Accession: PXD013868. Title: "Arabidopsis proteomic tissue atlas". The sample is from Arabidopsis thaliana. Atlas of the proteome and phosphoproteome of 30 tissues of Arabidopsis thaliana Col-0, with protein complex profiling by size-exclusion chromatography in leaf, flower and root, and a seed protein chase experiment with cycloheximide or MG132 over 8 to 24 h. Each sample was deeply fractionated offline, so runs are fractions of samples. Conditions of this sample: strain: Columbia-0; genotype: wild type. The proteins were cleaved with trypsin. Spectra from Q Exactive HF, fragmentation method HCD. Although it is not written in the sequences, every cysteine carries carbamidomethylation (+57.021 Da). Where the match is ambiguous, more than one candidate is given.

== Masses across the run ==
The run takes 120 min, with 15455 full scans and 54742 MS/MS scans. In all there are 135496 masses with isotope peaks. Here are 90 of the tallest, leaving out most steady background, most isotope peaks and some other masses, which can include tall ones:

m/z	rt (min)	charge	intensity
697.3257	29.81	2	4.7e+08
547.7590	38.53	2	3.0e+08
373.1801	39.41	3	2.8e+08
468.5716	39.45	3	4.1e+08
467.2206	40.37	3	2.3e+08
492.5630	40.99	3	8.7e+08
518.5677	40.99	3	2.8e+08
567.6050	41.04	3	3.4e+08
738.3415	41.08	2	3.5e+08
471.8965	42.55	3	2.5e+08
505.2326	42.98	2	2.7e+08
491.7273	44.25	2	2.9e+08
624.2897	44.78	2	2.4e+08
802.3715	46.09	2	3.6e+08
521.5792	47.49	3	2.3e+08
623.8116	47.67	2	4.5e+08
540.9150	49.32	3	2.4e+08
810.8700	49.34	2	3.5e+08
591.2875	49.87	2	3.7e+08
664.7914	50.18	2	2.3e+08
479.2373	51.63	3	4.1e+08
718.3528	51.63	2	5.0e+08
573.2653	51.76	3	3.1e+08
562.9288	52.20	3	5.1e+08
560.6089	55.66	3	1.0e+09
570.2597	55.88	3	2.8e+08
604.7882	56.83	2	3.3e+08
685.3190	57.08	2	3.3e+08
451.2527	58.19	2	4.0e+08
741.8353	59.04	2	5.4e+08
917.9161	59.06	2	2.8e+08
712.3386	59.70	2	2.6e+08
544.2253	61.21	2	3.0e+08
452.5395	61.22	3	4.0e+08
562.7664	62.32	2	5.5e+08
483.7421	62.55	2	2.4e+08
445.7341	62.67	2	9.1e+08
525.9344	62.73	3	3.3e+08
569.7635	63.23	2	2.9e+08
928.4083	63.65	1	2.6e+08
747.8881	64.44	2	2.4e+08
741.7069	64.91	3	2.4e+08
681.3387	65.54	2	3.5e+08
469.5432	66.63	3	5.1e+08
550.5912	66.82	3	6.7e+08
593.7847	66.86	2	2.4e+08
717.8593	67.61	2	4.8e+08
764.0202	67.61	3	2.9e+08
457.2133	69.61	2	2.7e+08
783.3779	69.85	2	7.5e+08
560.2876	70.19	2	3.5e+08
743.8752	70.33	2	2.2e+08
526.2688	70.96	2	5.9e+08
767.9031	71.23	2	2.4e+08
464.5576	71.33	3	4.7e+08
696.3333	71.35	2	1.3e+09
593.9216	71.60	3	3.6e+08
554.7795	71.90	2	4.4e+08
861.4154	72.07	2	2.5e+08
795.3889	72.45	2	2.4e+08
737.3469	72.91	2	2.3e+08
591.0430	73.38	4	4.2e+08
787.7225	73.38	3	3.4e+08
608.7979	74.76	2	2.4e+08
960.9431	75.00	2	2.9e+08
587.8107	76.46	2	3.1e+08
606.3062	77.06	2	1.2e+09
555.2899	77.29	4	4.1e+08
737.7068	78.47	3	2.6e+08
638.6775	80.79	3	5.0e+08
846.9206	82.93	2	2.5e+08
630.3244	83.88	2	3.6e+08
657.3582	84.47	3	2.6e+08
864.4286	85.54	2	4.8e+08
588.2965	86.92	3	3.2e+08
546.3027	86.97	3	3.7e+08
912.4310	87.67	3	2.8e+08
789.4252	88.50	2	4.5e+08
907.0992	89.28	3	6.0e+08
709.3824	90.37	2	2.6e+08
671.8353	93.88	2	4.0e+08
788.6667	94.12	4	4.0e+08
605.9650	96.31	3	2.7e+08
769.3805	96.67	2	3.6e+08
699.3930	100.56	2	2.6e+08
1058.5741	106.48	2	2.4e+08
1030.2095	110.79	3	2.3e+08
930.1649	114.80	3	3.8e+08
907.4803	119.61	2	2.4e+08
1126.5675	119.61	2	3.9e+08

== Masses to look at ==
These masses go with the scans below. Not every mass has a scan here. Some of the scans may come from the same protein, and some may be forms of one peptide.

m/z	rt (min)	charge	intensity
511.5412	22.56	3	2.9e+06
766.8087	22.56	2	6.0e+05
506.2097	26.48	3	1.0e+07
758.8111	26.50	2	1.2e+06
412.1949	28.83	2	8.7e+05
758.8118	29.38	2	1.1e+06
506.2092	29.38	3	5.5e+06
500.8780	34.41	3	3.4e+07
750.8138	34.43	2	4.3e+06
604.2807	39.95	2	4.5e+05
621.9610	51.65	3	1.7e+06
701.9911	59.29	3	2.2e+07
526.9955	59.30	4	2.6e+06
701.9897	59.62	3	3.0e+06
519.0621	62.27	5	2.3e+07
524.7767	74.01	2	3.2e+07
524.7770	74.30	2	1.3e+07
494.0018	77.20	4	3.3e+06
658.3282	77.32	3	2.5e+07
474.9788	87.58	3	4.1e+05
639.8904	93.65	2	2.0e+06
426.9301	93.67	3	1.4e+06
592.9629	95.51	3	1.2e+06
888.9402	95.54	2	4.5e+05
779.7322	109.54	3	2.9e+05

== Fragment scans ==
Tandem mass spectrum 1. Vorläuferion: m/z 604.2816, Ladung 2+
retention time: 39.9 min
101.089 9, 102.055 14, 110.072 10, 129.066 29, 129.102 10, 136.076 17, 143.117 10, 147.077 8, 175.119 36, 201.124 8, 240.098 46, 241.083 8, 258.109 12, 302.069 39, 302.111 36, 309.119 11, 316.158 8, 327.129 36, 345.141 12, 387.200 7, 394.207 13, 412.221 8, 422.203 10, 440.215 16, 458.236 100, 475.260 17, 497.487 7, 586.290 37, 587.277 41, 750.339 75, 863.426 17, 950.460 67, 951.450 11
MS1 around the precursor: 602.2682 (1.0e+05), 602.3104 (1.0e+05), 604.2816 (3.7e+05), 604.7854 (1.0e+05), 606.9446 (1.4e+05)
Plausible peptides:
- EQSIYEPGER 0.99
Protein: ADP-ribosyl cyclase/cyclic ADP-ribose hydrolase (C24_LOCUS22886, A0A5S9Y6C2)
Marked peaks:
101.089 9 (unknown), 102.055 14 (a1), 110.072 10 (unknown), 129.066 29 (unknown), 129.102 10 (unknown), 136.076 17 (immonium Y), 143.117 10 (unknown), 147.077 8 (unknown), 175.119 36 (y1), 201.124 8 (internal-SI), 240.098 46 (b2-H2O), 241.083 8 (b2-NH3), 258.109 12 (b2), 302.069 39 (unknown), 302.111 36 (unknown), 309.119 11 (unknown), 316.158 8 (unknown), 327.129 36 (b3-H2O), 345.141 12 (b3), 387.200 7 (unknown), 394.207 13 (unknown), 412.221 8 (unknown), 422.203 10 (unknown), 440.215 16 (b4-H2O), 458.236 100 (y4), 475.260 17 (unknown), 497.487 7 (unknown), 586.290 37 (unknown), 587.277 41 (y5), 750.339 75 (unknown), 863.426 17 (y7), 950.460 67 (y8), 951.450 11 (unknown)

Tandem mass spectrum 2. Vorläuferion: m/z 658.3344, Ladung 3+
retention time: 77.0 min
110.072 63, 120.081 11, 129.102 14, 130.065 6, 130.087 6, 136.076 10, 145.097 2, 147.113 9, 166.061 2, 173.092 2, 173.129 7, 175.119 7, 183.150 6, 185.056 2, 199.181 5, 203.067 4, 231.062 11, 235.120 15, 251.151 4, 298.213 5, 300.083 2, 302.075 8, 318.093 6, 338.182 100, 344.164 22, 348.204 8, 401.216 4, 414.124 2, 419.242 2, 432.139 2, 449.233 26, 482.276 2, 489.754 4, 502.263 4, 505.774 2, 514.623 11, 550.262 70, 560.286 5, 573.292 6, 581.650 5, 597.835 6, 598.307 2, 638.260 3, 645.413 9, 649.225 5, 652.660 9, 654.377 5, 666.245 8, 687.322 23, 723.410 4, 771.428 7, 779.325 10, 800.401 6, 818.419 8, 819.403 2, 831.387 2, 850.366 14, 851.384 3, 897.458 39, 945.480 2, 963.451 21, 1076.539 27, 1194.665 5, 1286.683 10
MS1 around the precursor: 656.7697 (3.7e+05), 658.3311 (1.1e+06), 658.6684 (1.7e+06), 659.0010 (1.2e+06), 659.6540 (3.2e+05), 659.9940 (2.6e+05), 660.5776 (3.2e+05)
Plausible peptides:
- DDSNPHIALLPLHPDYR 0.99
Protein: Inositol-1,4,5-trisphosphate 5-phosphatase (At4g27020, A0A178V3G5)
Marked peaks:
110.072 63 (immonium H), 120.081 11 (unknown), 129.102 14 (unknown), 130.065 6 (unknown), 130.087 6 (unknown), 136.076 10 (immonium Y), 145.097 2 (unknown), 147.113 9 (unknown), 166.061 2 (unknown), 173.092 2 (unknown), 173.129 7 (unknown), 175.119 7 (y1), 183.150 6 (unknown), 185.056 2 (unknown), 199.181 5 (unknown), 203.067 4 (a2), 231.062 11 (b2), 235.120 15 (internal-PH), 251.151 4 (internal-HI), 298.213 5 (internal-IAL), 300.083 2 (b3-H2O), 302.075 8 (unknown), 318.093 6 (b3), 338.182 100 (y2), 344.164 22 (y5^2+), 348.204 8 (internal-PHI), 401.216 4 (unknown), 414.124 2 (b4-H2O), 419.242 2 (internal-PHIA), 432.139 2 (b4), 449.233 26 (y7^2+), 482.276 2 (unknown), 489.754 4 (unknown), 502.263 4 (unknown), 505.774 2 (y8^2+), 514.623 11 (unknown), 550.262 70 (y4), 560.286 5 (internal-PLHPD), 573.292 6 (unknown), 581.650 5 (y15^3+), 597.835 6 (y10^2+), 598.307 2 (unknown), 638.260 3 (unknown), 645.413 9 (internal-PHIALL), 649.225 5 (b6-NH3), 652.660 9 (p-NH3^3+), 654.377 5 (y11^2+), 666.245 8 (b6), 687.322 23 (y5), 723.410 4 (unknown), 771.428 7 (y13^2+), 779.325 10 (b7), 800.401 6 (y6), 818.419 8 (unknown), 819.403 2 (unknown), 831.387 2 (unknown), 850.366 14 (b8), 851.384 3 (unknown), 897.458 39 (y7), 945.480 2 (unknown), 963.451 21 (b9), 1076.539 27 (b10), 1194.665 5 (y10), 1286.683 10 (b12)

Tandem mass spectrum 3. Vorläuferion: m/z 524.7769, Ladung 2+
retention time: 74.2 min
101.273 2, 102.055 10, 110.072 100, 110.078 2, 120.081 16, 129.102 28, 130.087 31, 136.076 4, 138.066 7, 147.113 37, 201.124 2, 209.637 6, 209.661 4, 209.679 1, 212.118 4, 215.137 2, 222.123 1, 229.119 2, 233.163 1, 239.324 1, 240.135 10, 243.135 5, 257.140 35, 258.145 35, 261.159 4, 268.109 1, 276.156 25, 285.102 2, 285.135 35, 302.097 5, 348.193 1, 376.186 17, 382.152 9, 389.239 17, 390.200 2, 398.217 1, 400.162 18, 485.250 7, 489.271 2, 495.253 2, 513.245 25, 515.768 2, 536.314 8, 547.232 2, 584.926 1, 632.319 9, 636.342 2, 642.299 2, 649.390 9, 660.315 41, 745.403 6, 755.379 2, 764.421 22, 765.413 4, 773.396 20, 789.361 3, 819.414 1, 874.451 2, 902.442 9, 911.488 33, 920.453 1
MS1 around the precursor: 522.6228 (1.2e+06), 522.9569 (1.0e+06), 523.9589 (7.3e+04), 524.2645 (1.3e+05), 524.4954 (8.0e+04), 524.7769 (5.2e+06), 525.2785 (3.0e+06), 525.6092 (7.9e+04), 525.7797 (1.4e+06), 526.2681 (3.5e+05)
Plausible peptides:
- HFDIFLEK 0.99
Protein: DNA N(6)-methyladenine demethylase ALKBH1C (ALKBH1C, Q9LJH2)
Marked peaks:
101.273 2 (unknown), 102.055 10 (immonium E), 110.072 100 (immonium H), 110.078 2 (unknown), 120.081 16 (immonium F), 129.102 28 (y1-H2O), 130.087 31 (y1-NH3), 136.076 4 (unknown), 138.066 7 (unknown), 147.113 37 (y1), 201.124 2 (internal-DI-CO), 209.637 6 (unknown), 209.661 4 (unknown), 209.679 1 (unknown), 212.118 4 (unknown), 215.137 2 (internal-LE-CO), 222.123 1 (unknown), 229.119 2 (internal-DI), 233.163 1 (internal-IF-CO), 239.324 1 (unknown), 240.135 10 (unknown), 243.135 5 (internal-LE), 257.140 35 (a2), 258.145 35 (y2-H2O), 261.159 4 (internal-IF), 268.109 1 (unknown), 276.156 25 (y2), 285.102 2 (unknown), 285.135 35 (b2), 302.097 5 (unknown), 348.193 1 (unknown), 376.186 17 (internal-FDI), 382.152 9 (b3-H2O), 389.239 17 (y3), 390.200 2 (internal-FLE), 398.217 1 (unknown), 400.162 18 (b3), 485.250 7 (a4), 489.271 2 (internal-DIFL), 495.253 2 (unknown), 513.245 25 (b4), 515.768 2 (p-H2O^2+), 536.314 8 (y4), 547.232 2 (unknown), 584.926 1 (unknown), 632.319 9 (a5), 636.342 2 (unknown), 642.299 2 (b5-H2O), 649.390 9 (y5), 660.315 41 (b5), 745.403 6 (a6), 755.379 2 (unknown), 764.421 22 (y6), 765.413 4 (unknown), 773.396 20 (b6), 789.361 3 (unknown), 819.414 1 (unknown), 874.451 2 (a7), 902.442 9 (b7), 911.488 33 (y7), 920.453 1 (unknown)

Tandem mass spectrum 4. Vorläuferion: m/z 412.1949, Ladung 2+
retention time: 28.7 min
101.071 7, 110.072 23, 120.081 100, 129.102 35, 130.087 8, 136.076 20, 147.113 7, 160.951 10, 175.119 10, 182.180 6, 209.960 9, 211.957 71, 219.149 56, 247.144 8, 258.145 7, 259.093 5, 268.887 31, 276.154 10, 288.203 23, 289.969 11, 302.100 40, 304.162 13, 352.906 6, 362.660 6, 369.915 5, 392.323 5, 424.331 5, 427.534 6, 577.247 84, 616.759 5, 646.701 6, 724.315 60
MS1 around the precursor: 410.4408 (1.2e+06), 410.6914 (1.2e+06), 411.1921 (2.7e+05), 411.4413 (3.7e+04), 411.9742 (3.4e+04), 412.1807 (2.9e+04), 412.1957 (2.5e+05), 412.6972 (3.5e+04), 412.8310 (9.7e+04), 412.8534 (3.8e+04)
Plausible peptides:
- VFGDEEK 0.95
Protein: Patellin-6 (PATL6, Q9SCU1)
Marked peaks:
101.071 7 (unknown), 110.072 23 (unknown), 120.081 100 (immonium F), 129.102 35 (y1-H2O), 130.087 8 (y1-NH3), 136.076 20 (unknown), 147.113 7 (y1), 160.951 10 (unknown), 175.119 10 (unknown), 182.180 6 (unknown), 209.960 9 (unknown), 211.957 71 (unknown), 219.149 56 (a2), 247.144 8 (b2), 258.145 7 (y2-H2O), 259.093 5 (internal-EE), 268.887 31 (unknown), 276.154 10 (y2), 288.203 23 (unknown), 289.969 11 (unknown), 302.100 40 (internal-GDE), 304.162 13 (b3), 352.906 6 (unknown), 362.660 6 (y6^2+), 369.915 5 (unknown), 392.323 5 (unknown), 424.331 5 (unknown), 427.534 6 (unknown), 577.247 84 (y5), 616.759 5 (unknown), 646.701 6 (unknown), 724.315 60 (y6)

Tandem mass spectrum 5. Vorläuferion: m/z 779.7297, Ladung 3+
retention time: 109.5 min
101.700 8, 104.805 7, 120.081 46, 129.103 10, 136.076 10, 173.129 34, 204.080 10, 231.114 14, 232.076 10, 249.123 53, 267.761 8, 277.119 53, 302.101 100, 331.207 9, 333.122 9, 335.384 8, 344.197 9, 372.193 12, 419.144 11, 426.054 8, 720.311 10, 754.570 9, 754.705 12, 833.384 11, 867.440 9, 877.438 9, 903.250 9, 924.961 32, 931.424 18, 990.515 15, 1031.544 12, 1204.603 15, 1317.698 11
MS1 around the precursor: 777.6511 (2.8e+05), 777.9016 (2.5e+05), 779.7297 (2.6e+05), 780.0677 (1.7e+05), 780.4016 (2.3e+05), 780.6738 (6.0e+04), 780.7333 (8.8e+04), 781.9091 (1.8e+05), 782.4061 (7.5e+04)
Plausible peptides:
- EFLVDSTDILDVLNDNTGTKK 0.90
Protein: ADP-ribosyl cyclase/cyclic ADP-ribose hydrolase (C24_LOCUS22886, A0A5S9Y6C2)
Marked peaks:
101.700 8 (unknown), 104.805 7 (unknown), 120.081 46 (immonium F), 129.103 10 (y1-H2O), 136.076 10 (unknown), 173.129 34 (unknown), 204.080 10 (unknown), 231.114 14 (unknown), 232.076 10 (unknown), 249.123 53 (a2), 267.761 8 (unknown), 277.119 53 (b2), 302.101 100 (unknown), 331.207 9 (unknown), 333.122 9 (unknown), 335.384 8 (unknown), 344.197 9 (unknown), 372.193 12 (b3-H2O), 419.144 11 (unknown), 426.054 8 (unknown), 720.311 10 (unknown), 754.570 9 (unknown), 754.705 12 (unknown), 833.384 11 (unknown), 867.440 9 (y16^2+), 877.438 9 (y8), 903.250 9 (unknown), 924.961 32 (y17^2+), 931.424 18 (unknown), 990.515 15 (y9), 1031.544 12 (unknown), 1204.603 15 (y11), 1317.698 11 (y12)

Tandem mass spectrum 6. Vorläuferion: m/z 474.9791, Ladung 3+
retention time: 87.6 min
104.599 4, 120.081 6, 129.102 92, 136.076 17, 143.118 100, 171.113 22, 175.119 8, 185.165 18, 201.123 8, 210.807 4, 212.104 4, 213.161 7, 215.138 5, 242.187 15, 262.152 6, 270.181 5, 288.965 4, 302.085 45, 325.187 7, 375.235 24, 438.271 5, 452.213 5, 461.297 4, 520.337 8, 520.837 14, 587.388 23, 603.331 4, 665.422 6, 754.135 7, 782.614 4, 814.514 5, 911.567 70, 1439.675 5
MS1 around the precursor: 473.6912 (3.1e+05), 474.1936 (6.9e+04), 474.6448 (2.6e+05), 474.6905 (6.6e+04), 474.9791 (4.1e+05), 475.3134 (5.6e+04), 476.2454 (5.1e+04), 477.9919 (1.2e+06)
Plausible peptides:
- GIVLKPNLLVLSR picked at isotope +1 0.99
Protein: DNA N(6)-methyladenine demethylase ALKBH1C (ALKBH1C, Q9LJH2)
Marked peaks:
104.599 4 (unknown), 120.081 6 (unknown), 129.102 92 (unknown), 136.076 17 (unknown), 143.118 100 (a2), 171.113 22 (b2), 175.119 8 (y1), 185.165 18 (internal-IV-CO), 201.123 8 (internal-LS), 210.807 4 (unknown), 212.104 4 (internal-PN), 213.161 7 (internal-IV), 215.138 5 (unknown), 242.187 15 (a3), 262.152 6 (y2), 270.181 5 (b3), 288.965 4 (unknown), 302.085 45 (unknown), 325.187 7 (internal-PNL), 375.235 24 (y3), 438.271 5 (internal-PNLL), 452.213 5 (unknown), 461.297 4 (unknown), 520.337 8 (y9^2+), 520.837 14 (y9^2+ isotope), 587.388 23 (y5), 603.331 4 (unknown), 665.422 6 (unknown), 754.135 7 (unknown), 782.614 4 (unknown), 814.514 5 (y7), 911.567 70 (y8), 1439.675 5 (unknown)

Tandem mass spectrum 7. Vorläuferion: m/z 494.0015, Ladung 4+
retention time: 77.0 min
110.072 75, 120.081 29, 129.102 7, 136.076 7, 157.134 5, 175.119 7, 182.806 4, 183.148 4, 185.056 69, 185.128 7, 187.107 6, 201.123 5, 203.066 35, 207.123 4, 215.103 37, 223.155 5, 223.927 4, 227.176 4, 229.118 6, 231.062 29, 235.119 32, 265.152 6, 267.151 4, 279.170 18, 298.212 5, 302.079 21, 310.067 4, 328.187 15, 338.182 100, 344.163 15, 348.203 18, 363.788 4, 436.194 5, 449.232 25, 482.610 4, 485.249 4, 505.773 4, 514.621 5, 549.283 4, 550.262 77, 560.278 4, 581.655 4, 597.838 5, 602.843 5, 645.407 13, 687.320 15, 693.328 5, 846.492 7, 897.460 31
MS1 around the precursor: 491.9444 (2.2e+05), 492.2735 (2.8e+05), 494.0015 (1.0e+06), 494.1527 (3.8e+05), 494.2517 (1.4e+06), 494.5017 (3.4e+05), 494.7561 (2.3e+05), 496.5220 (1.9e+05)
The same neutral mass as scan 2, at another charge and at about the same time. Recurring here: scan 2's y4, y5, y5^2+, y7, y7^2+, y8^2+, y10^2+ and y15^3+.
Plausible peptides:
- DDSNPHIALLPLHPDYR 0.99
Protein: Inositol-1,4,5-trisphosphate 5-phosphatase (At4g27020, A0A178V3G5)
Marked peaks:
110.072 75 (immonium H), 120.081 29 (unknown), 129.102 7 (unknown), 136.076 7 (immonium Y), 157.134 5 (internal-IA-CO), 175.119 7 (y1), 182.806 4 (unknown), 183.148 4 (unknown), 185.056 69 (unknown), 185.128 7 (internal-IA), 187.107 6 (unknown), 201.123 5 (unknown), 203.066 35 (a2), 207.123 4 (internal-PH-CO), 215.103 37 (unknown), 223.155 5 (unknown), 223.927 4 (unknown), 227.176 4 (internal-LL), 229.118 6 (unknown), 231.062 29 (b2), 235.119 32 (internal-PH), 265.152 6 (unknown), 267.151 4 (unknown), 279.170 18 (unknown), 298.212 5 (internal-IAL), 302.079 21 (unknown), 310.067 4 (unknown), 328.187 15 (unknown), 338.182 100 (y2), 344.163 15 (y5^2+), 348.203 18 (internal-PHI), 363.788 4 (unknown), 436.194 5 (internal-SNPH), 449.232 25 (y7^2+), 482.610 4 (unknown), 485.249 4 (unknown), 505.773 4 (y8^2+), 514.621 5 (y13^3+), 549.283 4 (unknown), 550.262 77 (y4), 560.278 4 (internal-PLHPD), 581.655 4 (y15^3+), 597.838 5 (y10^2+), 602.843 5 (unknown), 645.407 13 (internal-PHIALL), 687.320 15 (y5), 693.328 5 (unknown), 846.492 7 (unknown), 897.460 31 (y7)

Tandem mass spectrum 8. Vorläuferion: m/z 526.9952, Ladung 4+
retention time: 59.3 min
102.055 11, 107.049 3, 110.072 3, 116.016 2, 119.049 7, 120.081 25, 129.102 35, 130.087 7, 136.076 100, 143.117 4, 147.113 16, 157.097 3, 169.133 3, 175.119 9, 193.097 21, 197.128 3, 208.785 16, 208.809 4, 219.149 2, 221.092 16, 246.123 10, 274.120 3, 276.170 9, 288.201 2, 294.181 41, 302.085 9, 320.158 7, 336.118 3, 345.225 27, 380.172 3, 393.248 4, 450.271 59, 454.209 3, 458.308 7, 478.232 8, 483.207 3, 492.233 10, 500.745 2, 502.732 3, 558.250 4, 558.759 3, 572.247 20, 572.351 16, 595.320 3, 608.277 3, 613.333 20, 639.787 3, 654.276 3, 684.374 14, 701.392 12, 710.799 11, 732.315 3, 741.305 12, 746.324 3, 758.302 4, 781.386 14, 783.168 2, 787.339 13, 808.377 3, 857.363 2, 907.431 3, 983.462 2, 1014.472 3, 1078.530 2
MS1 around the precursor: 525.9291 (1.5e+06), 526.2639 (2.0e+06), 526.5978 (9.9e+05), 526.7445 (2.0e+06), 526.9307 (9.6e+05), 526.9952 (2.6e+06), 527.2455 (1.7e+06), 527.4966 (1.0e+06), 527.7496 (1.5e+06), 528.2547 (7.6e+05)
Plausible peptides:
- GYDKEGHPVCYNAYGVFK picked at isotope +1 0.99
Protein: Patellin-6 (PATL6, Q9SCU1)
Marked peaks:
102.055 11 (immonium E), 107.049 3 (unknown), 110.072 3 (immonium H), 116.016 2 (unknown), 119.049 7 (unknown), 120.081 25 (immonium F), 129.102 35 (y1-H2O), 130.087 7 (y1-NH3), 136.076 100 (immonium Y), 143.117 4 (unknown), 147.113 16 (y1), 157.097 3 (internal-GV), 169.133 3 (unknown), 175.119 9 (unknown), 193.097 21 (a2), 197.128 3 (y3^2+), 208.785 16 (unknown), 208.809 4 (unknown), 219.149 2 (unknown), 221.092 16 (b2), 246.123 10 (unknown), 274.120 3 (unknown), 276.170 9 (y2-H2O), 288.201 2 (unknown), 294.181 41 (y2), 302.085 9 (unknown), 320.158 7 (internal-YGV), 336.118 3 (b3), 345.225 27 (unknown), 380.172 3 (unknown), 393.248 4 (y3), 450.271 59 (y4), 454.209 3 (unknown), 458.308 7 (unknown), 478.232 8 (unknown), 483.207 3 (unknown), 492.233 10 (b9^2+), 500.745 2 (unknown), 502.732 3 (unknown), 558.250 4 (unknown), 558.759 3 (unknown), 572.247 20 (b10^2+), 572.351 16 (unknown), 595.320 3 (unknown), 608.277 3 (unknown), 613.333 20 (y5), 639.787 3 (unknown), 654.276 3 (unknown), 684.374 14 (y6), 701.392 12 (unknown), 710.799 11 (b12^2+), 732.315 3 (unknown), 741.305 12 (unknown), 746.324 3 (b13^2+), 758.302 4 (unknown), 781.386 14 (y7-NH3), 783.168 2 (unknown), 787.339 13 (b7), 808.377 3 (unknown), 857.363 2 (unknown), 907.431 3 (unknown), 983.462 2 (b9), 1014.472 3 (unknown), 1078.530 2 (unknown)

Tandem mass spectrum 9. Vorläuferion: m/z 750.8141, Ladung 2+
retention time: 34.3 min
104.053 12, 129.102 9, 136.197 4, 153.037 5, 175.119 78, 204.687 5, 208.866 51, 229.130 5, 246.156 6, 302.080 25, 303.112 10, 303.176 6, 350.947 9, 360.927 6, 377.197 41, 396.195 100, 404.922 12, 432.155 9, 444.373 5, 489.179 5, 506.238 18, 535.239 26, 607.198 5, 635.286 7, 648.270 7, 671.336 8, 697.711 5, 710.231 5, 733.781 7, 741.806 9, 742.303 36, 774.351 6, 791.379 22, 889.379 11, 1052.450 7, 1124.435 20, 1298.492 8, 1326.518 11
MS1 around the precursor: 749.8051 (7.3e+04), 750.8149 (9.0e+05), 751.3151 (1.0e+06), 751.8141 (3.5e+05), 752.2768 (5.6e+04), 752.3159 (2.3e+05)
Plausible peptides:
- MGNEYDREEMAR 0.99
Protein: Proline-rich receptor-like protein kinase PERK1 (PERK1, Q9LV48)
Marked peaks:
104.053 12 (immonium M), 129.102 9 (unknown), 136.197 4 (unknown), 153.037 5 (unknown), 175.119 78 (y1), 204.687 5 (unknown), 208.866 51 (unknown), 229.130 5 (y2-NH3), 246.156 6 (y2), 302.080 25 (unknown), 303.112 10 (b3), 303.176 6 (unknown), 350.947 9 (unknown), 360.927 6 (unknown), 377.197 41 (y3), 396.195 100 (y6^2+), 404.922 12 (unknown), 432.155 9 (b4), 444.373 5 (unknown), 489.179 5 (unknown), 506.238 18 (y4), 535.239 26 (y8^2+), 607.198 5 (unknown), 635.286 7 (y5), 648.270 7 (y10-NH3^2+), 671.336 8 (unknown), 697.711 5 (unknown), 710.231 5 (unknown), 733.781 7 (unknown), 741.806 9 (p-H2O^2+), 742.303 36 (p-NH3^2+), 774.351 6 (y6-NH3), 791.379 22 (y6), 889.379 11 (y7-NH3), 1052.450 7 (y8-NH3), 1124.435 20 (b9), 1298.492 8 (unknown), 1326.518 11 (b11)

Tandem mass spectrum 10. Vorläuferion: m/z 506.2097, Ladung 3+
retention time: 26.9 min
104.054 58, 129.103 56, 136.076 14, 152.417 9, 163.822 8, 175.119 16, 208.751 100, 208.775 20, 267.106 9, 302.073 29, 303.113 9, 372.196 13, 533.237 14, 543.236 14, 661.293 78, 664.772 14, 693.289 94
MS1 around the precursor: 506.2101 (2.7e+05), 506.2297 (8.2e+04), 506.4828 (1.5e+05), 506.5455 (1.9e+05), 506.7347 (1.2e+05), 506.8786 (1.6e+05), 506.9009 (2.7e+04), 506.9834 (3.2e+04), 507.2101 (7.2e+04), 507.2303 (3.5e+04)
Against scan 9, this peptide measures about 15.99 Da heavier. The peaks in common include that scan's b3 and y1. Shifted by that mass, divided by the ion's charge: that scan's y8^2+ to 543.24.
Plausible peptides:
- MGNEYDREEM(ox)AR 0.90
Protein: Proline-rich receptor-like protein kinase PERK1 (PERK1, Q9LV48)
Marked peaks:
104.054 58 (immonium M), 129.103 56 (unknown), 136.076 14 (immonium Y), 152.417 9 (unknown), 163.822 8 (unknown), 175.119 16 (y1), 208.751 100 (unknown), 208.775 20 (unknown), 267.106 9 (unknown), 302.073 29 (unknown), 303.113 9 (b3), 372.196 13 (unknown), 533.237 14 (unknown), 543.236 14 (y8^2+), 661.293 78 (y11-CH4SO^2+), 664.772 14 (y10^2+), 693.289 94 (y11^2+)

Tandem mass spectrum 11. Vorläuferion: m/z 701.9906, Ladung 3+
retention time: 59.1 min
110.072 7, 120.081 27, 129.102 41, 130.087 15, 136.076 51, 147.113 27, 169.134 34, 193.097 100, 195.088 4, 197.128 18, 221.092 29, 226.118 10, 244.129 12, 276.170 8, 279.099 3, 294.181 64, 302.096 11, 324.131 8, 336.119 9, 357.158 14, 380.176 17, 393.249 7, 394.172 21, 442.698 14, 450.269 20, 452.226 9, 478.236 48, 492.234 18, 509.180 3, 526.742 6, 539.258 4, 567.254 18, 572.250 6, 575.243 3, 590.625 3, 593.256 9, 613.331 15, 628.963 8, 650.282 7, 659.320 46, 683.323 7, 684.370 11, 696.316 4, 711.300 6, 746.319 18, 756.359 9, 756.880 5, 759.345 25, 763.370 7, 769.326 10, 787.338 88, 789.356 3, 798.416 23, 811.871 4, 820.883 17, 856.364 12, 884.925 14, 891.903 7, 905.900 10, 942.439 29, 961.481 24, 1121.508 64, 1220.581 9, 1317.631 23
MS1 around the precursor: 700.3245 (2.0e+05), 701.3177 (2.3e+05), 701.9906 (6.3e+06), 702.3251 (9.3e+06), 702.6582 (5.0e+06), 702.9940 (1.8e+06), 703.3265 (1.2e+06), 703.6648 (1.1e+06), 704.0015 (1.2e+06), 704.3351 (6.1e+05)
Plausible peptides:
- GYDKEGHPVCYNAYGVFK 0.99
Protein: Patellin-6 (PATL6, Q9SCU1)
Marked peaks:
110.072 7 (immonium H), 120.081 27 (immonium F), 129.102 41 (y1-H2O), 130.087 15 (y1-NH3), 136.076 51 (immonium Y), 147.113 27 (y1), 169.134 34 (unknown), 193.097 100 (a2), 195.088 4 (internal-GH), 197.128 18 (y3^2+), 221.092 29 (b2), 226.118 10 (unknown), 244.129 12 (internal-DK), 276.170 8 (y2-H2O), 279.099 3 (internal-YD), 294.181 64 (y2), 302.096 11 (unknown), 324.131 8 (internal-EGH), 336.119 9 (b3), 357.158 14 (internal-PVC), 380.176 17 (unknown), 393.249 7 (y3), 394.172 21 (b7^2+), 442.698 14 (b8^2+), 450.269 20 (y4), 452.226 9 (internal-KEGH), 478.236 48 (unknown), 492.234 18 (b9^2+), 509.180 3 (internal-CYNA), 526.742 6 (unknown), 539.258 4 (unknown), 567.254 18 (unknown), 572.250 6 (b10^2+), 575.243 3 (b5-H2O), 590.625 3 (unknown), 593.256 9 (b5), 613.331 15 (y5), 628.963 8 (unknown), 650.282 7 (b6), 659.320 46 (y11^2+), 683.323 7 (unknown), 684.370 11 (y6), 696.316 4 (p-NH3^3+), 711.300 6 (unknown), 746.319 18 (b13^2+), 756.359 9 (y13^2+), 756.880 5 (unknown), 759.345 25 (a7), 763.370 7 (unknown), 769.326 10 (b7-H2O), 787.338 88 (b7), 789.356 3 (unknown), 798.416 23 (y7), 811.871 4 (y14-H2O^2+), 820.883 17 (y14^2+), 856.364 12 (b15^2+), 884.925 14 (y15^2+), 891.903 7 (unknown), 905.900 10 (b16^2+), 942.439 29 (y16^2+), 961.481 24 (y8), 1121.508 64 (y9), 1220.581 9 (y10), 1317.631 23 (y11)

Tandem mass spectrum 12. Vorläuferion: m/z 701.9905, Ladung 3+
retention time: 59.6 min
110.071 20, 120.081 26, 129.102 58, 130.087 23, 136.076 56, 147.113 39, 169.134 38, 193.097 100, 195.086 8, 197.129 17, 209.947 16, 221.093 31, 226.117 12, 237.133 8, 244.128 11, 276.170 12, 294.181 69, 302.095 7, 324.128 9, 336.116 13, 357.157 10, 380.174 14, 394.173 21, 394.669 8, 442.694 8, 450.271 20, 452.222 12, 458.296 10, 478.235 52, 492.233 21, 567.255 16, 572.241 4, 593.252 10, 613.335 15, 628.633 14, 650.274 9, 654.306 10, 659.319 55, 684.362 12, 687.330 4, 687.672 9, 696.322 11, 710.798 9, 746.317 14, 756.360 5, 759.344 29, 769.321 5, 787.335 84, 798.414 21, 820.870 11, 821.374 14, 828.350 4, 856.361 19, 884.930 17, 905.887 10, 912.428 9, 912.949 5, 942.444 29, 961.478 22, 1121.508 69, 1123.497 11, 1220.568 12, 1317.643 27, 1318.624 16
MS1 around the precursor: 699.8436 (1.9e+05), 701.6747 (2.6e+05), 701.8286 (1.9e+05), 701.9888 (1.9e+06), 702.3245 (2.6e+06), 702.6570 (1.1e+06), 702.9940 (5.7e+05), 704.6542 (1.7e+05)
Same precursor as scan 11. The peaks in common include scan 11's y9, y10, y11, y11^2+, y13^2+, y14^2+, y15^2+ and y16^2+.
Plausible peptides:
- GYDKEGHPVCYNAYGVFK 0.99
Protein: Patellin-6 (PATL6, Q9SCU1)
Marked peaks:
110.071 20 (immonium H), 120.081 26 (immonium F), 129.102 58 (y1-H2O), 130.087 23 (y1-NH3), 136.076 56 (immonium Y), 147.113 39 (y1), 169.134 38 (unknown), 193.097 100 (a2), 195.086 8 (internal-GH), 197.129 17 (y3^2+), 209.947 16 (unknown), 221.093 31 (b2), 226.117 12 (unknown), 237.133 8 (unknown), 244.128 11 (internal-DK), 276.170 12 (y2-H2O), 294.181 69 (y2), 302.095 7 (unknown), 324.128 9 (internal-EGH), 336.116 13 (b3), 357.157 10 (internal-PVC), 380.174 14 (unknown), 394.173 21 (b7^2+), 394.669 8 (unknown), 442.694 8 (b8^2+), 450.271 20 (y4), 452.222 12 (internal-KEGH), 458.296 10 (unknown), 478.235 52 (unknown), 492.233 21 (b9^2+), 567.255 16 (unknown), 572.241 4 (b10^2+), 593.252 10 (b5), 613.335 15 (y5), 628.633 14 (y16^3+), 650.274 9 (b6), 654.306 10 (unknown), 659.319 55 (y11^2+), 684.362 12 (y6), 687.330 4 (unknown), 687.672 9 (unknown), 696.322 11 (p-NH3^3+), 710.798 9 (b12^2+), 746.317 14 (b13^2+), 756.360 5 (y13^2+), 759.344 29 (a7), 769.321 5 (b7-H2O), 787.335 84 (b7), 798.414 21 (y7), 820.870 11 (y14^2+), 821.374 14 (y14^2+ isotope), 828.350 4 (unknown), 856.361 19 (b15^2+), 884.930 17 (y15^2+), 905.887 10 (b16^2+), 912.428 9 (unknown), 912.949 5 (unknown), 942.444 29 (y16^2+), 961.478 22 (y8), 1121.508 69 (y9), 1123.497 11 (unknown), 1220.568 12 (y10), 1317.643 27 (y11), 1318.624 16 (unknown)

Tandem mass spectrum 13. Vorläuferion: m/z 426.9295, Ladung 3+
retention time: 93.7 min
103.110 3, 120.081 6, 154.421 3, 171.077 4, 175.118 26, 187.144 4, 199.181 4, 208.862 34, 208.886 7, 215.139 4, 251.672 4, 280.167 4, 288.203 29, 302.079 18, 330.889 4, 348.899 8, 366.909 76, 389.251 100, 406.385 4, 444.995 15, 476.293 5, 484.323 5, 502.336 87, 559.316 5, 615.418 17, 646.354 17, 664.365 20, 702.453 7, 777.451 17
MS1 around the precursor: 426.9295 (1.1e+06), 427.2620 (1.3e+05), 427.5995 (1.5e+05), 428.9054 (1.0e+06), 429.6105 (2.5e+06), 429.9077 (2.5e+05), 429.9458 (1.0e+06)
Plausible peptides:
- KSFITSLITLR 0.99
Protein: Patellin-6 (PATL6, Q9SCU1)
Marked peaks:
103.110 3 (unknown), 120.081 6 (immonium F), 154.421 3 (unknown), 171.077 4 (unknown), 175.118 26 (y1), 187.144 4 (internal-IT-CO), 199.181 4 (unknown), 208.862 34 (unknown), 208.886 7 (unknown), 215.139 4 (internal-IT), 251.672 4 (y4^2+), 280.167 4 (b5-H2O^2+), 288.203 29 (y2), 302.079 18 (unknown), 330.889 4 (unknown), 348.899 8 (unknown), 366.909 76 (unknown), 389.251 100 (y3), 406.385 4 (unknown), 444.995 15 (unknown), 476.293 5 (b4), 484.323 5 (y4-H2O), 502.336 87 (y4), 559.316 5 (b5-H2O), 615.418 17 (y5), 646.354 17 (b6-H2O), 664.365 20 (b6), 702.453 7 (y6), 777.451 17 (b7)

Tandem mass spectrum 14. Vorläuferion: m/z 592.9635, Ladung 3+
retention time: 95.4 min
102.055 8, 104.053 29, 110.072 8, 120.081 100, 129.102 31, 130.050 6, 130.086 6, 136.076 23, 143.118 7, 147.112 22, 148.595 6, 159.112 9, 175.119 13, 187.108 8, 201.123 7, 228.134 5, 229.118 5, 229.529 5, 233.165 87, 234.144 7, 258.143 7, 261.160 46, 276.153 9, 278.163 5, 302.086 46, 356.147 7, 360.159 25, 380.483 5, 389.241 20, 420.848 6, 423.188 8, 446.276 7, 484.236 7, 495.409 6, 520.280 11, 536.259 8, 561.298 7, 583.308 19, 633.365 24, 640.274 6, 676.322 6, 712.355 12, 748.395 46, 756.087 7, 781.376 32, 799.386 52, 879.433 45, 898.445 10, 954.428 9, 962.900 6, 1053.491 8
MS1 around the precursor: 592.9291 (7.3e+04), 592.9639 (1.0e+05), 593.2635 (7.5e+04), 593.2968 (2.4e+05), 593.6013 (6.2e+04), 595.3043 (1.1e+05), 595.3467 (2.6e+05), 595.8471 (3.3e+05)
Plausible peptides:
- KPEEVESVMDLMLEK 0.99
Protein: Dehydrodolichyl diphosphate synthase 6 (At2g17570, Q8S2T1)
Marked peaks:
102.055 8 (immonium E), 104.053 29 (immonium M), 110.072 8 (unknown), 120.081 100 (unknown), 129.102 31 (y1-H2O), 130.050 6 (unknown), 130.086 6 (y1-NH3), 136.076 23 (unknown), 143.118 7 (unknown), 147.112 22 (y1), 148.595 6 (unknown), 159.112 9 (unknown), 175.119 13 (unknown), 187.108 8 (unknown), 201.123 7 (unknown), 228.134 5 (unknown), 229.118 5 (unknown), 229.529 5 (unknown), 233.165 87 (unknown), 234.144 7 (unknown), 258.143 7 (y2-H2O), 261.160 46 (unknown), 276.153 9 (y2), 278.163 5 (unknown), 302.086 46 (unknown), 356.147 7 (internal-PEE), 360.159 25 (internal-MDL), 380.483 5 (unknown), 389.241 20 (y3), 420.848 6 (unknown), 423.188 8 (unknown), 446.276 7 (unknown), 484.236 7 (b4), 495.409 6 (unknown), 520.280 11 (y4), 536.259 8 (unknown), 561.298 7 (unknown), 583.308 19 (b5), 633.365 24 (y5), 640.274 6 (unknown), 676.322 6 (unknown), 712.355 12 (b6), 748.395 46 (y6), 756.087 7 (unknown), 781.376 32 (b7-H2O), 799.386 52 (b7), 879.433 45 (y7), 898.445 10 (b8), 954.428 9 (unknown), 962.900 6 (unknown), 1053.491 8 (unknown)

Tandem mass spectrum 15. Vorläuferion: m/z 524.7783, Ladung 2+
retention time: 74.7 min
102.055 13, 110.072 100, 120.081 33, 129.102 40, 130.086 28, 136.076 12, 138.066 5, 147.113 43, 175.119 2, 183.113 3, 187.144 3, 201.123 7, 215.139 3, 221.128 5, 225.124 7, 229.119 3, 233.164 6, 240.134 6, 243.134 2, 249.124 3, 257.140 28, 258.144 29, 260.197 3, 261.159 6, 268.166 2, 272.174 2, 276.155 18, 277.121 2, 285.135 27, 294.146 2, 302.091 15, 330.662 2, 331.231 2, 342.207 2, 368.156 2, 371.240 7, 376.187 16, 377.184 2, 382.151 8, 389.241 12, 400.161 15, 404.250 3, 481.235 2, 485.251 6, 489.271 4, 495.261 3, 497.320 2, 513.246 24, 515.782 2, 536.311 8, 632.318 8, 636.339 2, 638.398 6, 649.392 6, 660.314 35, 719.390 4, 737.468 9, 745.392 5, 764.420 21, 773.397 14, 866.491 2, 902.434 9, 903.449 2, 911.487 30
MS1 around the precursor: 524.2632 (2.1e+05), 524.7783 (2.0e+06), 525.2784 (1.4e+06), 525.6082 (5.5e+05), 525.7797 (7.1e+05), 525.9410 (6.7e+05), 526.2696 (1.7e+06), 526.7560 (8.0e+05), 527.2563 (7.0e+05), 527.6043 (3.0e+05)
The same precursor as scan 3. Recurring here: scan 3's b7, y1, y2, y3, y4, y5, y6 and y7.
Plausible peptides:
- HFDIFLEK 0.99
Protein: DNA N(6)-methyladenine demethylase ALKBH1C (ALKBH1C, Q9LJH2)
Marked peaks:
102.055 13 (immonium E), 110.072 100 (immonium H), 120.081 33 (immonium F), 129.102 40 (y1-H2O), 130.086 28 (y1-NH3), 136.076 12 (unknown), 138.066 5 (unknown), 147.113 43 (y1), 175.119 2 (unknown), 183.113 3 (unknown), 187.144 3 (unknown), 201.123 7 (internal-DI-CO), 215.139 3 (internal-LE-CO), 221.128 5 (unknown), 225.124 7 (internal-LE-H2O), 229.119 3 (internal-DI), 233.164 6 (internal-IF-CO), 240.134 6 (unknown), 243.134 2 (internal-LE), 249.124 3 (unknown), 257.140 28 (a2), 258.144 29 (y2-H2O), 260.197 3 (unknown), 261.159 6 (internal-IF), 268.166 2 (unknown), 272.174 2 (unknown), 276.155 18 (y2), 277.121 2 (unknown), 285.135 27 (b2), 294.146 2 (unknown), 302.091 15 (unknown), 330.662 2 (b5^2+), 331.231 2 (unknown), 342.207 2 (unknown), 368.156 2 (unknown), 371.240 7 (unknown), 376.187 16 (internal-FDI), 377.184 2 (unknown), 382.151 8 (b3-H2O), 389.241 12 (y3), 400.161 15 (b3), 404.250 3 (unknown), 481.235 2 (unknown), 485.251 6 (a4), 489.271 4 (internal-DIFL), 495.261 3 (unknown), 497.320 2 (unknown), 513.246 24 (b4), 515.782 2 (unknown), 536.311 8 (y4), 632.318 8 (a5), 636.339 2 (unknown), 638.398 6 (unknown), 649.392 6 (y5), 660.314 35 (b5), 719.390 4 (unknown), 737.468 9 (unknown), 745.392 5 (unknown), 764.420 21 (y6), 773.397 14 (b6), 866.491 2 (unknown), 902.434 9 (b7), 903.449 2 (unknown), 911.487 30 (y7)

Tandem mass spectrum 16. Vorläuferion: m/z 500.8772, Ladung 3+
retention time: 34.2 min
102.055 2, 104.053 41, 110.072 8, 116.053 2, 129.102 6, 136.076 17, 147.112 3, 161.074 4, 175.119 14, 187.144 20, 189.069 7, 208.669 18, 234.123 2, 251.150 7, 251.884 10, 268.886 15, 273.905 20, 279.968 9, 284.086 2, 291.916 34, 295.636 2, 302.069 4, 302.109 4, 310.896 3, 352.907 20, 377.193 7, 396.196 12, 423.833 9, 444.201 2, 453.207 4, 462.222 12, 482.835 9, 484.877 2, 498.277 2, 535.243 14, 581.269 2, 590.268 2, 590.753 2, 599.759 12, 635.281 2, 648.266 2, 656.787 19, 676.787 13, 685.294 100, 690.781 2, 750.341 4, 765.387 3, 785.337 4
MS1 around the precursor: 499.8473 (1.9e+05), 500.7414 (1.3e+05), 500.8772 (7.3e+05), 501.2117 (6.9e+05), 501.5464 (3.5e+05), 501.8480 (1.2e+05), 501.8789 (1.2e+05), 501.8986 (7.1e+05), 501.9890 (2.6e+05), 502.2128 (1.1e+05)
The same neutral mass as scan 9, in a different charge state and at about the same time. The peaks in common include that scan's y1, y3, y5, y6^2+ and y8^2+.
Plausible peptides:
- MGNEYDREEMAR 0.99
Protein: Proline-rich receptor-like protein kinase PERK1 (PERK1, Q9LV48)
Marked peaks:
102.055 2 (immonium E), 104.053 41 (immonium M), 110.072 8 (unknown), 116.053 2 (unknown), 129.102 6 (unknown), 136.076 17 (immonium Y), 147.112 3 (unknown), 161.074 4 (a2), 175.119 14 (y1), 187.144 20 (unknown), 189.069 7 (b2), 208.669 18 (unknown), 234.123 2 (unknown), 251.150 7 (unknown), 251.884 10 (unknown), 268.886 15 (unknown), 273.905 20 (unknown), 279.968 9 (unknown), 284.086 2 (unknown), 291.916 34 (unknown), 295.636 2 (unknown), 302.069 4 (unknown), 302.109 4 (unknown), 310.896 3 (unknown), 352.907 20 (unknown), 377.193 7 (y3), 396.196 12 (y6^2+), 423.833 9 (unknown), 444.201 2 (unknown), 453.207 4 (unknown), 462.222 12 (unknown), 482.835 9 (unknown), 484.877 2 (unknown), 498.277 2 (unknown), 535.243 14 (y8^2+), 581.269 2 (unknown), 590.268 2 (unknown), 590.753 2 (y9-H2O^2+), 599.759 12 (y9^2+), 635.281 2 (y5), 648.266 2 (y10-NH3^2+), 656.787 19 (y10^2+), 676.787 13 (y11-NH3^2+), 685.294 100 (y11^2+), 690.781 2 (unknown), 750.341 4 (unknown), 765.387 3 (unknown), 785.337 4 (unknown)

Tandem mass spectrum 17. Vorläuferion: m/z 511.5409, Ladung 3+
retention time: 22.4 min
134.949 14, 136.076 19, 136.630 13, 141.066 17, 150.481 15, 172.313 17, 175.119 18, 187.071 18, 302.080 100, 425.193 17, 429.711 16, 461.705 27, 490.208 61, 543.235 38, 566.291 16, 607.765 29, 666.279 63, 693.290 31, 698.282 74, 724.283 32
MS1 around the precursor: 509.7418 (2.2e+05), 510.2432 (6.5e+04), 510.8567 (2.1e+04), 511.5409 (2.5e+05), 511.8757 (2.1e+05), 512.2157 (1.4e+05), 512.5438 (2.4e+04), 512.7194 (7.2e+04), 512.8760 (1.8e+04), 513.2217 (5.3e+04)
Against scan 10, this peptide measures about 15.99 Da heavier. Shared peaks include scan 10's y1, y8^2+ and y11^2+.
Plausible peptides:
- M(ox)GNEYDREEM(ox)AR 0.90
Protein: Proline-rich receptor-like protein kinase PERK1 (PERK1, Q9LV48)
Marked peaks:
134.949 14 (unknown), 136.076 19 (immonium Y), 136.630 13 (unknown), 141.066 17 (b2-CH4SO), 150.481 15 (unknown), 172.313 17 (unknown), 175.119 18 (y1), 187.071 18 (unknown), 302.080 100 (b3-NH3), 425.193 17 (unknown), 429.711 16 (unknown), 461.705 27 (y7^2+), 490.208 61 (p-CH4SO^3+), 543.235 38 (y8^2+), 566.291 16 (unknown), 607.765 29 (unknown), 666.279 63 (unknown), 693.290 31 (y11^2+), 698.282 74 (unknown), 724.283 32 (unknown)

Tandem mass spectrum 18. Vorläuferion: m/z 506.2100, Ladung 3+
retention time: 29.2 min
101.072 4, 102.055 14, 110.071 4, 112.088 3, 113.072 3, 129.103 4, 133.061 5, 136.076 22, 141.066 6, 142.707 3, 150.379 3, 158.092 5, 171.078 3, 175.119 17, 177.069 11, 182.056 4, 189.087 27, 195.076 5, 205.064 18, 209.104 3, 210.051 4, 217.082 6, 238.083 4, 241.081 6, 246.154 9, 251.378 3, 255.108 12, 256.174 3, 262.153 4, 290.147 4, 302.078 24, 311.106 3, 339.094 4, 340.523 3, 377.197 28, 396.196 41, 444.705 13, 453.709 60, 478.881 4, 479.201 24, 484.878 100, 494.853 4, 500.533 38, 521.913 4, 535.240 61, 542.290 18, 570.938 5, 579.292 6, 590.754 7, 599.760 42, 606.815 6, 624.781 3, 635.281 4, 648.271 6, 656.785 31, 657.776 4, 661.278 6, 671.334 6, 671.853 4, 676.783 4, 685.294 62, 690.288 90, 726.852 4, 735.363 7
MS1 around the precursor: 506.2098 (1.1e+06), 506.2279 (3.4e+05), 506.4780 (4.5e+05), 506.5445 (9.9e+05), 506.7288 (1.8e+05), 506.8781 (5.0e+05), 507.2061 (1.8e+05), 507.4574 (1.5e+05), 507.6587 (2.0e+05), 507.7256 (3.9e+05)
Relative to scan 17, this peptide measures about 15.99 Da lighter. Recurring here: scan 17's y1. Shifted by that mass, divided by the ion's charge: scan 17's y7^2+ to 453.71, y8^2+ to 535.24, y11^2+ to 685.29.
Plausible peptides:
- M(ox)GNEYDREEMAR 0.99
Protein: Proline-rich receptor-like protein kinase PERK1 (PERK1, Q9LV48)
Marked peaks:
101.072 4 (unknown), 102.055 14 (immonium E), 110.071 4 (unknown), 112.088 3 (immonium R-NH3), 113.072 3 (unknown), 129.103 4 (unknown), 133.061 5 (unknown), 136.076 22 (immonium Y), 141.066 6 (b2-CH4SO), 142.707 3 (unknown), 150.379 3 (unknown), 158.092 5 (y1-NH3), 171.078 3 (unknown), 175.119 17 (y1), 177.069 11 (a2), 182.056 4 (unknown), 189.087 27 (unknown), 195.076 5 (unknown), 205.064 18 (b2), 209.104 3 (unknown), 210.051 4 (unknown), 217.082 6 (unknown), 238.083 4 (unknown), 241.081 6 (unknown), 246.154 9 (y2), 251.378 3 (unknown), 255.108 12 (b3-CH4SO), 256.174 3 (unknown), 262.153 4 (unknown), 290.147 4 (unknown), 302.078 24 (b3-NH3), 311.106 3 (unknown), 339.094 4 (unknown), 340.523 3 (unknown), 377.197 28 (y3), 396.196 41 (y6^2+), 444.705 13 (y7-H2O^2+), 453.709 60 (y7^2+), 478.881 4 (unknown), 479.201 24 (unknown), 484.878 100 (p-CH4SO^3+), 494.853 4 (unknown), 500.533 38 (p-NH3^3+), 521.913 4 (unknown), 535.240 61 (y8^2+), 542.290 18 (unknown), 570.938 5 (unknown), 579.292 6 (unknown), 590.754 7 (y9-H2O^2+), 599.760 42 (y9^2+), 606.815 6 (unknown), 624.781 3 (unknown), 635.281 4 (y5), 648.271 6 (y10-NH3^2+), 656.785 31 (y10^2+), 657.776 4 (unknown), 661.278 6 (unknown), 671.334 6 (unknown), 671.853 4 (unknown), 676.783 4 (y11-NH3^2+), 685.294 62 (y11^2+), 690.288 90 (unknown), 726.852 4 (unknown), 735.363 7 (unknown)

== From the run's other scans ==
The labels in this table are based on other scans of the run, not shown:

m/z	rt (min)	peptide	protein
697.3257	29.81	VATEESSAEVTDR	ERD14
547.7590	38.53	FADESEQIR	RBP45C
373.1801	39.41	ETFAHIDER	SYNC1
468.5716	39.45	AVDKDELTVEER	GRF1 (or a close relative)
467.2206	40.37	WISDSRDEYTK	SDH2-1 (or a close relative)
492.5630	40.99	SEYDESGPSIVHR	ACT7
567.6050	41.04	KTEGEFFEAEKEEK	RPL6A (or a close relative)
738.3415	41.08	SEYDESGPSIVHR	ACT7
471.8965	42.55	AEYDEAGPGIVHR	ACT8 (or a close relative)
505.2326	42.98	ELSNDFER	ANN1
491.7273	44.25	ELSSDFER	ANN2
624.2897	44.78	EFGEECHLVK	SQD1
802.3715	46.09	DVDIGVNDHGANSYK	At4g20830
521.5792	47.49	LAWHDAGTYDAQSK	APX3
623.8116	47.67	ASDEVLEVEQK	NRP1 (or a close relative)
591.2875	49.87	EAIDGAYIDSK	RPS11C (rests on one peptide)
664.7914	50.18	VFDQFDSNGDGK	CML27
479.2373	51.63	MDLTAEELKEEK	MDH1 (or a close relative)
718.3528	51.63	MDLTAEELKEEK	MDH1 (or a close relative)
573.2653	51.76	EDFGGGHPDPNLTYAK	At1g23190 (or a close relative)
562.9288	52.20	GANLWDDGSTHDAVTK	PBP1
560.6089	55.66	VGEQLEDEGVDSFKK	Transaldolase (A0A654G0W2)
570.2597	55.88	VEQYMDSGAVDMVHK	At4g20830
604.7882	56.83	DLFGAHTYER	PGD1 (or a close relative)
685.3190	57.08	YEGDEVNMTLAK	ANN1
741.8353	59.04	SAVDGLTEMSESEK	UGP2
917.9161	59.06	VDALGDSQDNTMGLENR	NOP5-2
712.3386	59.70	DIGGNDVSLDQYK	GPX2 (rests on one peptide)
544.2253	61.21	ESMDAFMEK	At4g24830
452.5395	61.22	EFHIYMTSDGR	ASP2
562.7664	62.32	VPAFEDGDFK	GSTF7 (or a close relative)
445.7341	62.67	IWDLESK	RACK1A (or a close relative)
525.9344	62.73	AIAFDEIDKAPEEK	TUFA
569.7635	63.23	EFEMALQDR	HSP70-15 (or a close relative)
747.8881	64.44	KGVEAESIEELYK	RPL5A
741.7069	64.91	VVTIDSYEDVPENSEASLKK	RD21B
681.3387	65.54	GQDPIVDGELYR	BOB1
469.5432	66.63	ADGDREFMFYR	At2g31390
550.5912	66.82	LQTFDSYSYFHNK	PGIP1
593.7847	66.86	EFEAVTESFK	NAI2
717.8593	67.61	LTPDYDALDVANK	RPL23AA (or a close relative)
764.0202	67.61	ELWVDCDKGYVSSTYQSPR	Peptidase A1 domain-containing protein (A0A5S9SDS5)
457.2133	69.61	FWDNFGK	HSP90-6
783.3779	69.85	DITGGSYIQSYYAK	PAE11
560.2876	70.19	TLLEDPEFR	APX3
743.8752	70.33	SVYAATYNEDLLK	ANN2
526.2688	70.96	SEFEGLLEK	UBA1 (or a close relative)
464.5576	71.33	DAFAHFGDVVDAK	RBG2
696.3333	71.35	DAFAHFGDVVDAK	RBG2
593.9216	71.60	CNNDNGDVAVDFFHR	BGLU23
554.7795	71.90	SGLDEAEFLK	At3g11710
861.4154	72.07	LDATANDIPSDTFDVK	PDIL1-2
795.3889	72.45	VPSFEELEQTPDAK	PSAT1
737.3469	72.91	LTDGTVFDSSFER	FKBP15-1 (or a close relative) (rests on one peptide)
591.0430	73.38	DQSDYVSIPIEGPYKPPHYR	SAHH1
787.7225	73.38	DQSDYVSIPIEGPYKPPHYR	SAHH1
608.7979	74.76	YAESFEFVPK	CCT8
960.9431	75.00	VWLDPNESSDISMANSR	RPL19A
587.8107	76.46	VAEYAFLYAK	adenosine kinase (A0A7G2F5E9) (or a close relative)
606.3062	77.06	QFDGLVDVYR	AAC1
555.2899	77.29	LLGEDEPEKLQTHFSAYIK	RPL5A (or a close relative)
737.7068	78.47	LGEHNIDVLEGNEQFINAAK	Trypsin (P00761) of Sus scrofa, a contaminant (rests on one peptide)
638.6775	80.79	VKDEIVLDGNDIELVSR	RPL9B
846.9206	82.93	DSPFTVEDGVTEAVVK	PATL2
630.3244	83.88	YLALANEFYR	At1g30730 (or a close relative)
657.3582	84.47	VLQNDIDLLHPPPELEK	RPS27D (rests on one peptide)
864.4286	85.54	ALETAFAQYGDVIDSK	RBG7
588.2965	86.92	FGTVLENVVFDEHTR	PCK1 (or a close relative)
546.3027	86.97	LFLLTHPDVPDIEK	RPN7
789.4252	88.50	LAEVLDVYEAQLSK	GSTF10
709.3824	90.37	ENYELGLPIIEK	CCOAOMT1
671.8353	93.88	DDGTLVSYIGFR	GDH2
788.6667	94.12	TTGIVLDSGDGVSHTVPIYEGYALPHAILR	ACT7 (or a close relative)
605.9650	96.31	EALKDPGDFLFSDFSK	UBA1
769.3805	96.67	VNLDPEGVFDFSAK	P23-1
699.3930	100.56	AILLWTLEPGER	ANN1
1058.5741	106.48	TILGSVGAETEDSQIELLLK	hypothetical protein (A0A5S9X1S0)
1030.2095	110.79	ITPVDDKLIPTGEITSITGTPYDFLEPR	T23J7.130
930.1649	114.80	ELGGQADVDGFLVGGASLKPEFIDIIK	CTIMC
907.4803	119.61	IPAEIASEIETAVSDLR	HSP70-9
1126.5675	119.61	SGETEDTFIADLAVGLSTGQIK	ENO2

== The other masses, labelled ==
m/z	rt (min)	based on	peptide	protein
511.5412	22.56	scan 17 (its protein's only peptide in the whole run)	M(ox)GNEYDREEM(ox)AR	PERK1 (rests on one peptide)
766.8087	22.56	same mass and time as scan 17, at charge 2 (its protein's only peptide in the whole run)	M(ox)GNEYDREEM(ox)AR	PERK1 (rests on one peptide)
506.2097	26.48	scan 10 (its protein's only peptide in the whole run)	MGNEYDREEM(ox)AR	PERK1 (rests on one peptide)
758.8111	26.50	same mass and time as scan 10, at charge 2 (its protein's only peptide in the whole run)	MGNEYDREEM(ox)AR	PERK1 (rests on one peptide)
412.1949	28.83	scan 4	VFGDEEK	PATL6
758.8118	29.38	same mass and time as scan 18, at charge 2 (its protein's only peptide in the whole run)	M(ox)GNEYDREEMAR	PERK1 (rests on one peptide)
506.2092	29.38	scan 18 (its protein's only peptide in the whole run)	M(ox)GNEYDREEMAR	PERK1 (rests on one peptide)
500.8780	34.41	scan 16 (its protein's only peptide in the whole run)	MGNEYDREEMAR	PERK1 (rests on one peptide)
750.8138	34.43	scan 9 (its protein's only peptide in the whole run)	MGNEYDREEMAR	PERK1 (rests on one peptide)
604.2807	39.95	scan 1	EQSIYEPGER	ADP-ribosyl cyclase/cyclic ADP-ribose hydrolase (A0A5S9Y6C2)
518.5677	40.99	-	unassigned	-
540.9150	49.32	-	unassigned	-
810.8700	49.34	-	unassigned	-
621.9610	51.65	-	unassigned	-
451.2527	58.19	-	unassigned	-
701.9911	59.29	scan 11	GYDKEGHPVCYNAYGVFK	PATL6
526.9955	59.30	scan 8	GYDKEGHPVCYNAYGVFK picked at isotope +1	PATL6
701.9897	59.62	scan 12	GYDKEGHPVCYNAYGVFK	PATL6
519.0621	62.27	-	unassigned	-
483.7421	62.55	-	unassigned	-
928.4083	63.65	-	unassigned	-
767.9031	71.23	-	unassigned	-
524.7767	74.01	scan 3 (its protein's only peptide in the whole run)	HFDIFLEK	ALKBH1C (rests on one peptide)
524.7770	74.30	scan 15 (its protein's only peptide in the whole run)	HFDIFLEK	ALKBH1C (rests on one peptide)
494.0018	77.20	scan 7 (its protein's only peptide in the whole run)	DDSNPHIALLPLHPDYR	Inositol-1,4,5-trisphosphate 5-phosphatase (A0A178V3G5) (rests on one peptide)
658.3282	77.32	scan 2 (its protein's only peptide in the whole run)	DDSNPHIALLPLHPDYR	Inositol-1,4,5-trisphosphate 5-phosphatase (A0A178V3G5) (rests on one peptide)
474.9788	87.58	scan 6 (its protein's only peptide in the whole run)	GIVLKPNLLVLSR picked at isotope +1	ALKBH1C (rests on one peptide)
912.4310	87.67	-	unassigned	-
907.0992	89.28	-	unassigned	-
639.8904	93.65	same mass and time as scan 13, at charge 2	KSFITSLITLR	PATL6
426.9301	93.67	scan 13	KSFITSLITLR	PATL6
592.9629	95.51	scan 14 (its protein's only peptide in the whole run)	KPEEVESVMDLMLEK	At2g17570 (rests on one peptide)
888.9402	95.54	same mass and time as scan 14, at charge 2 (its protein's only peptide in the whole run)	KPEEVESVMDLMLEK	At2g17570 (rests on one peptide)
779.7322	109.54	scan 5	EFLVDSTDILDVLNDNTGTKK	ADP-ribosyl cyclase/cyclic ADP-ribose hydrolase (A0A5S9Y6C2)

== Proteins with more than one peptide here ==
- Scans 1 and 5: 2 peptides of ADP-ribosyl cyclase/cyclic ADP-ribose hydrolase (C24_LOCUS22886, A0A5S9Y6C2). These scans cover residues 502-532 of its 1010 residues.
- Scans 3, 6 and 15: 2 peptides of DNA N(6)-methyladenine demethylase ALKBH1C (ALKBH1C, Q9LJH2). These scans cover residues 198-205 and 207-219 of its 455 residues.
- Scans 4, 8, 11, 12 and 13: 3 peptides of Patellin-6 (PATL6, Q9SCU1). These scans cover residues 20-30, 137-154 and 162-168 of its 409 residues.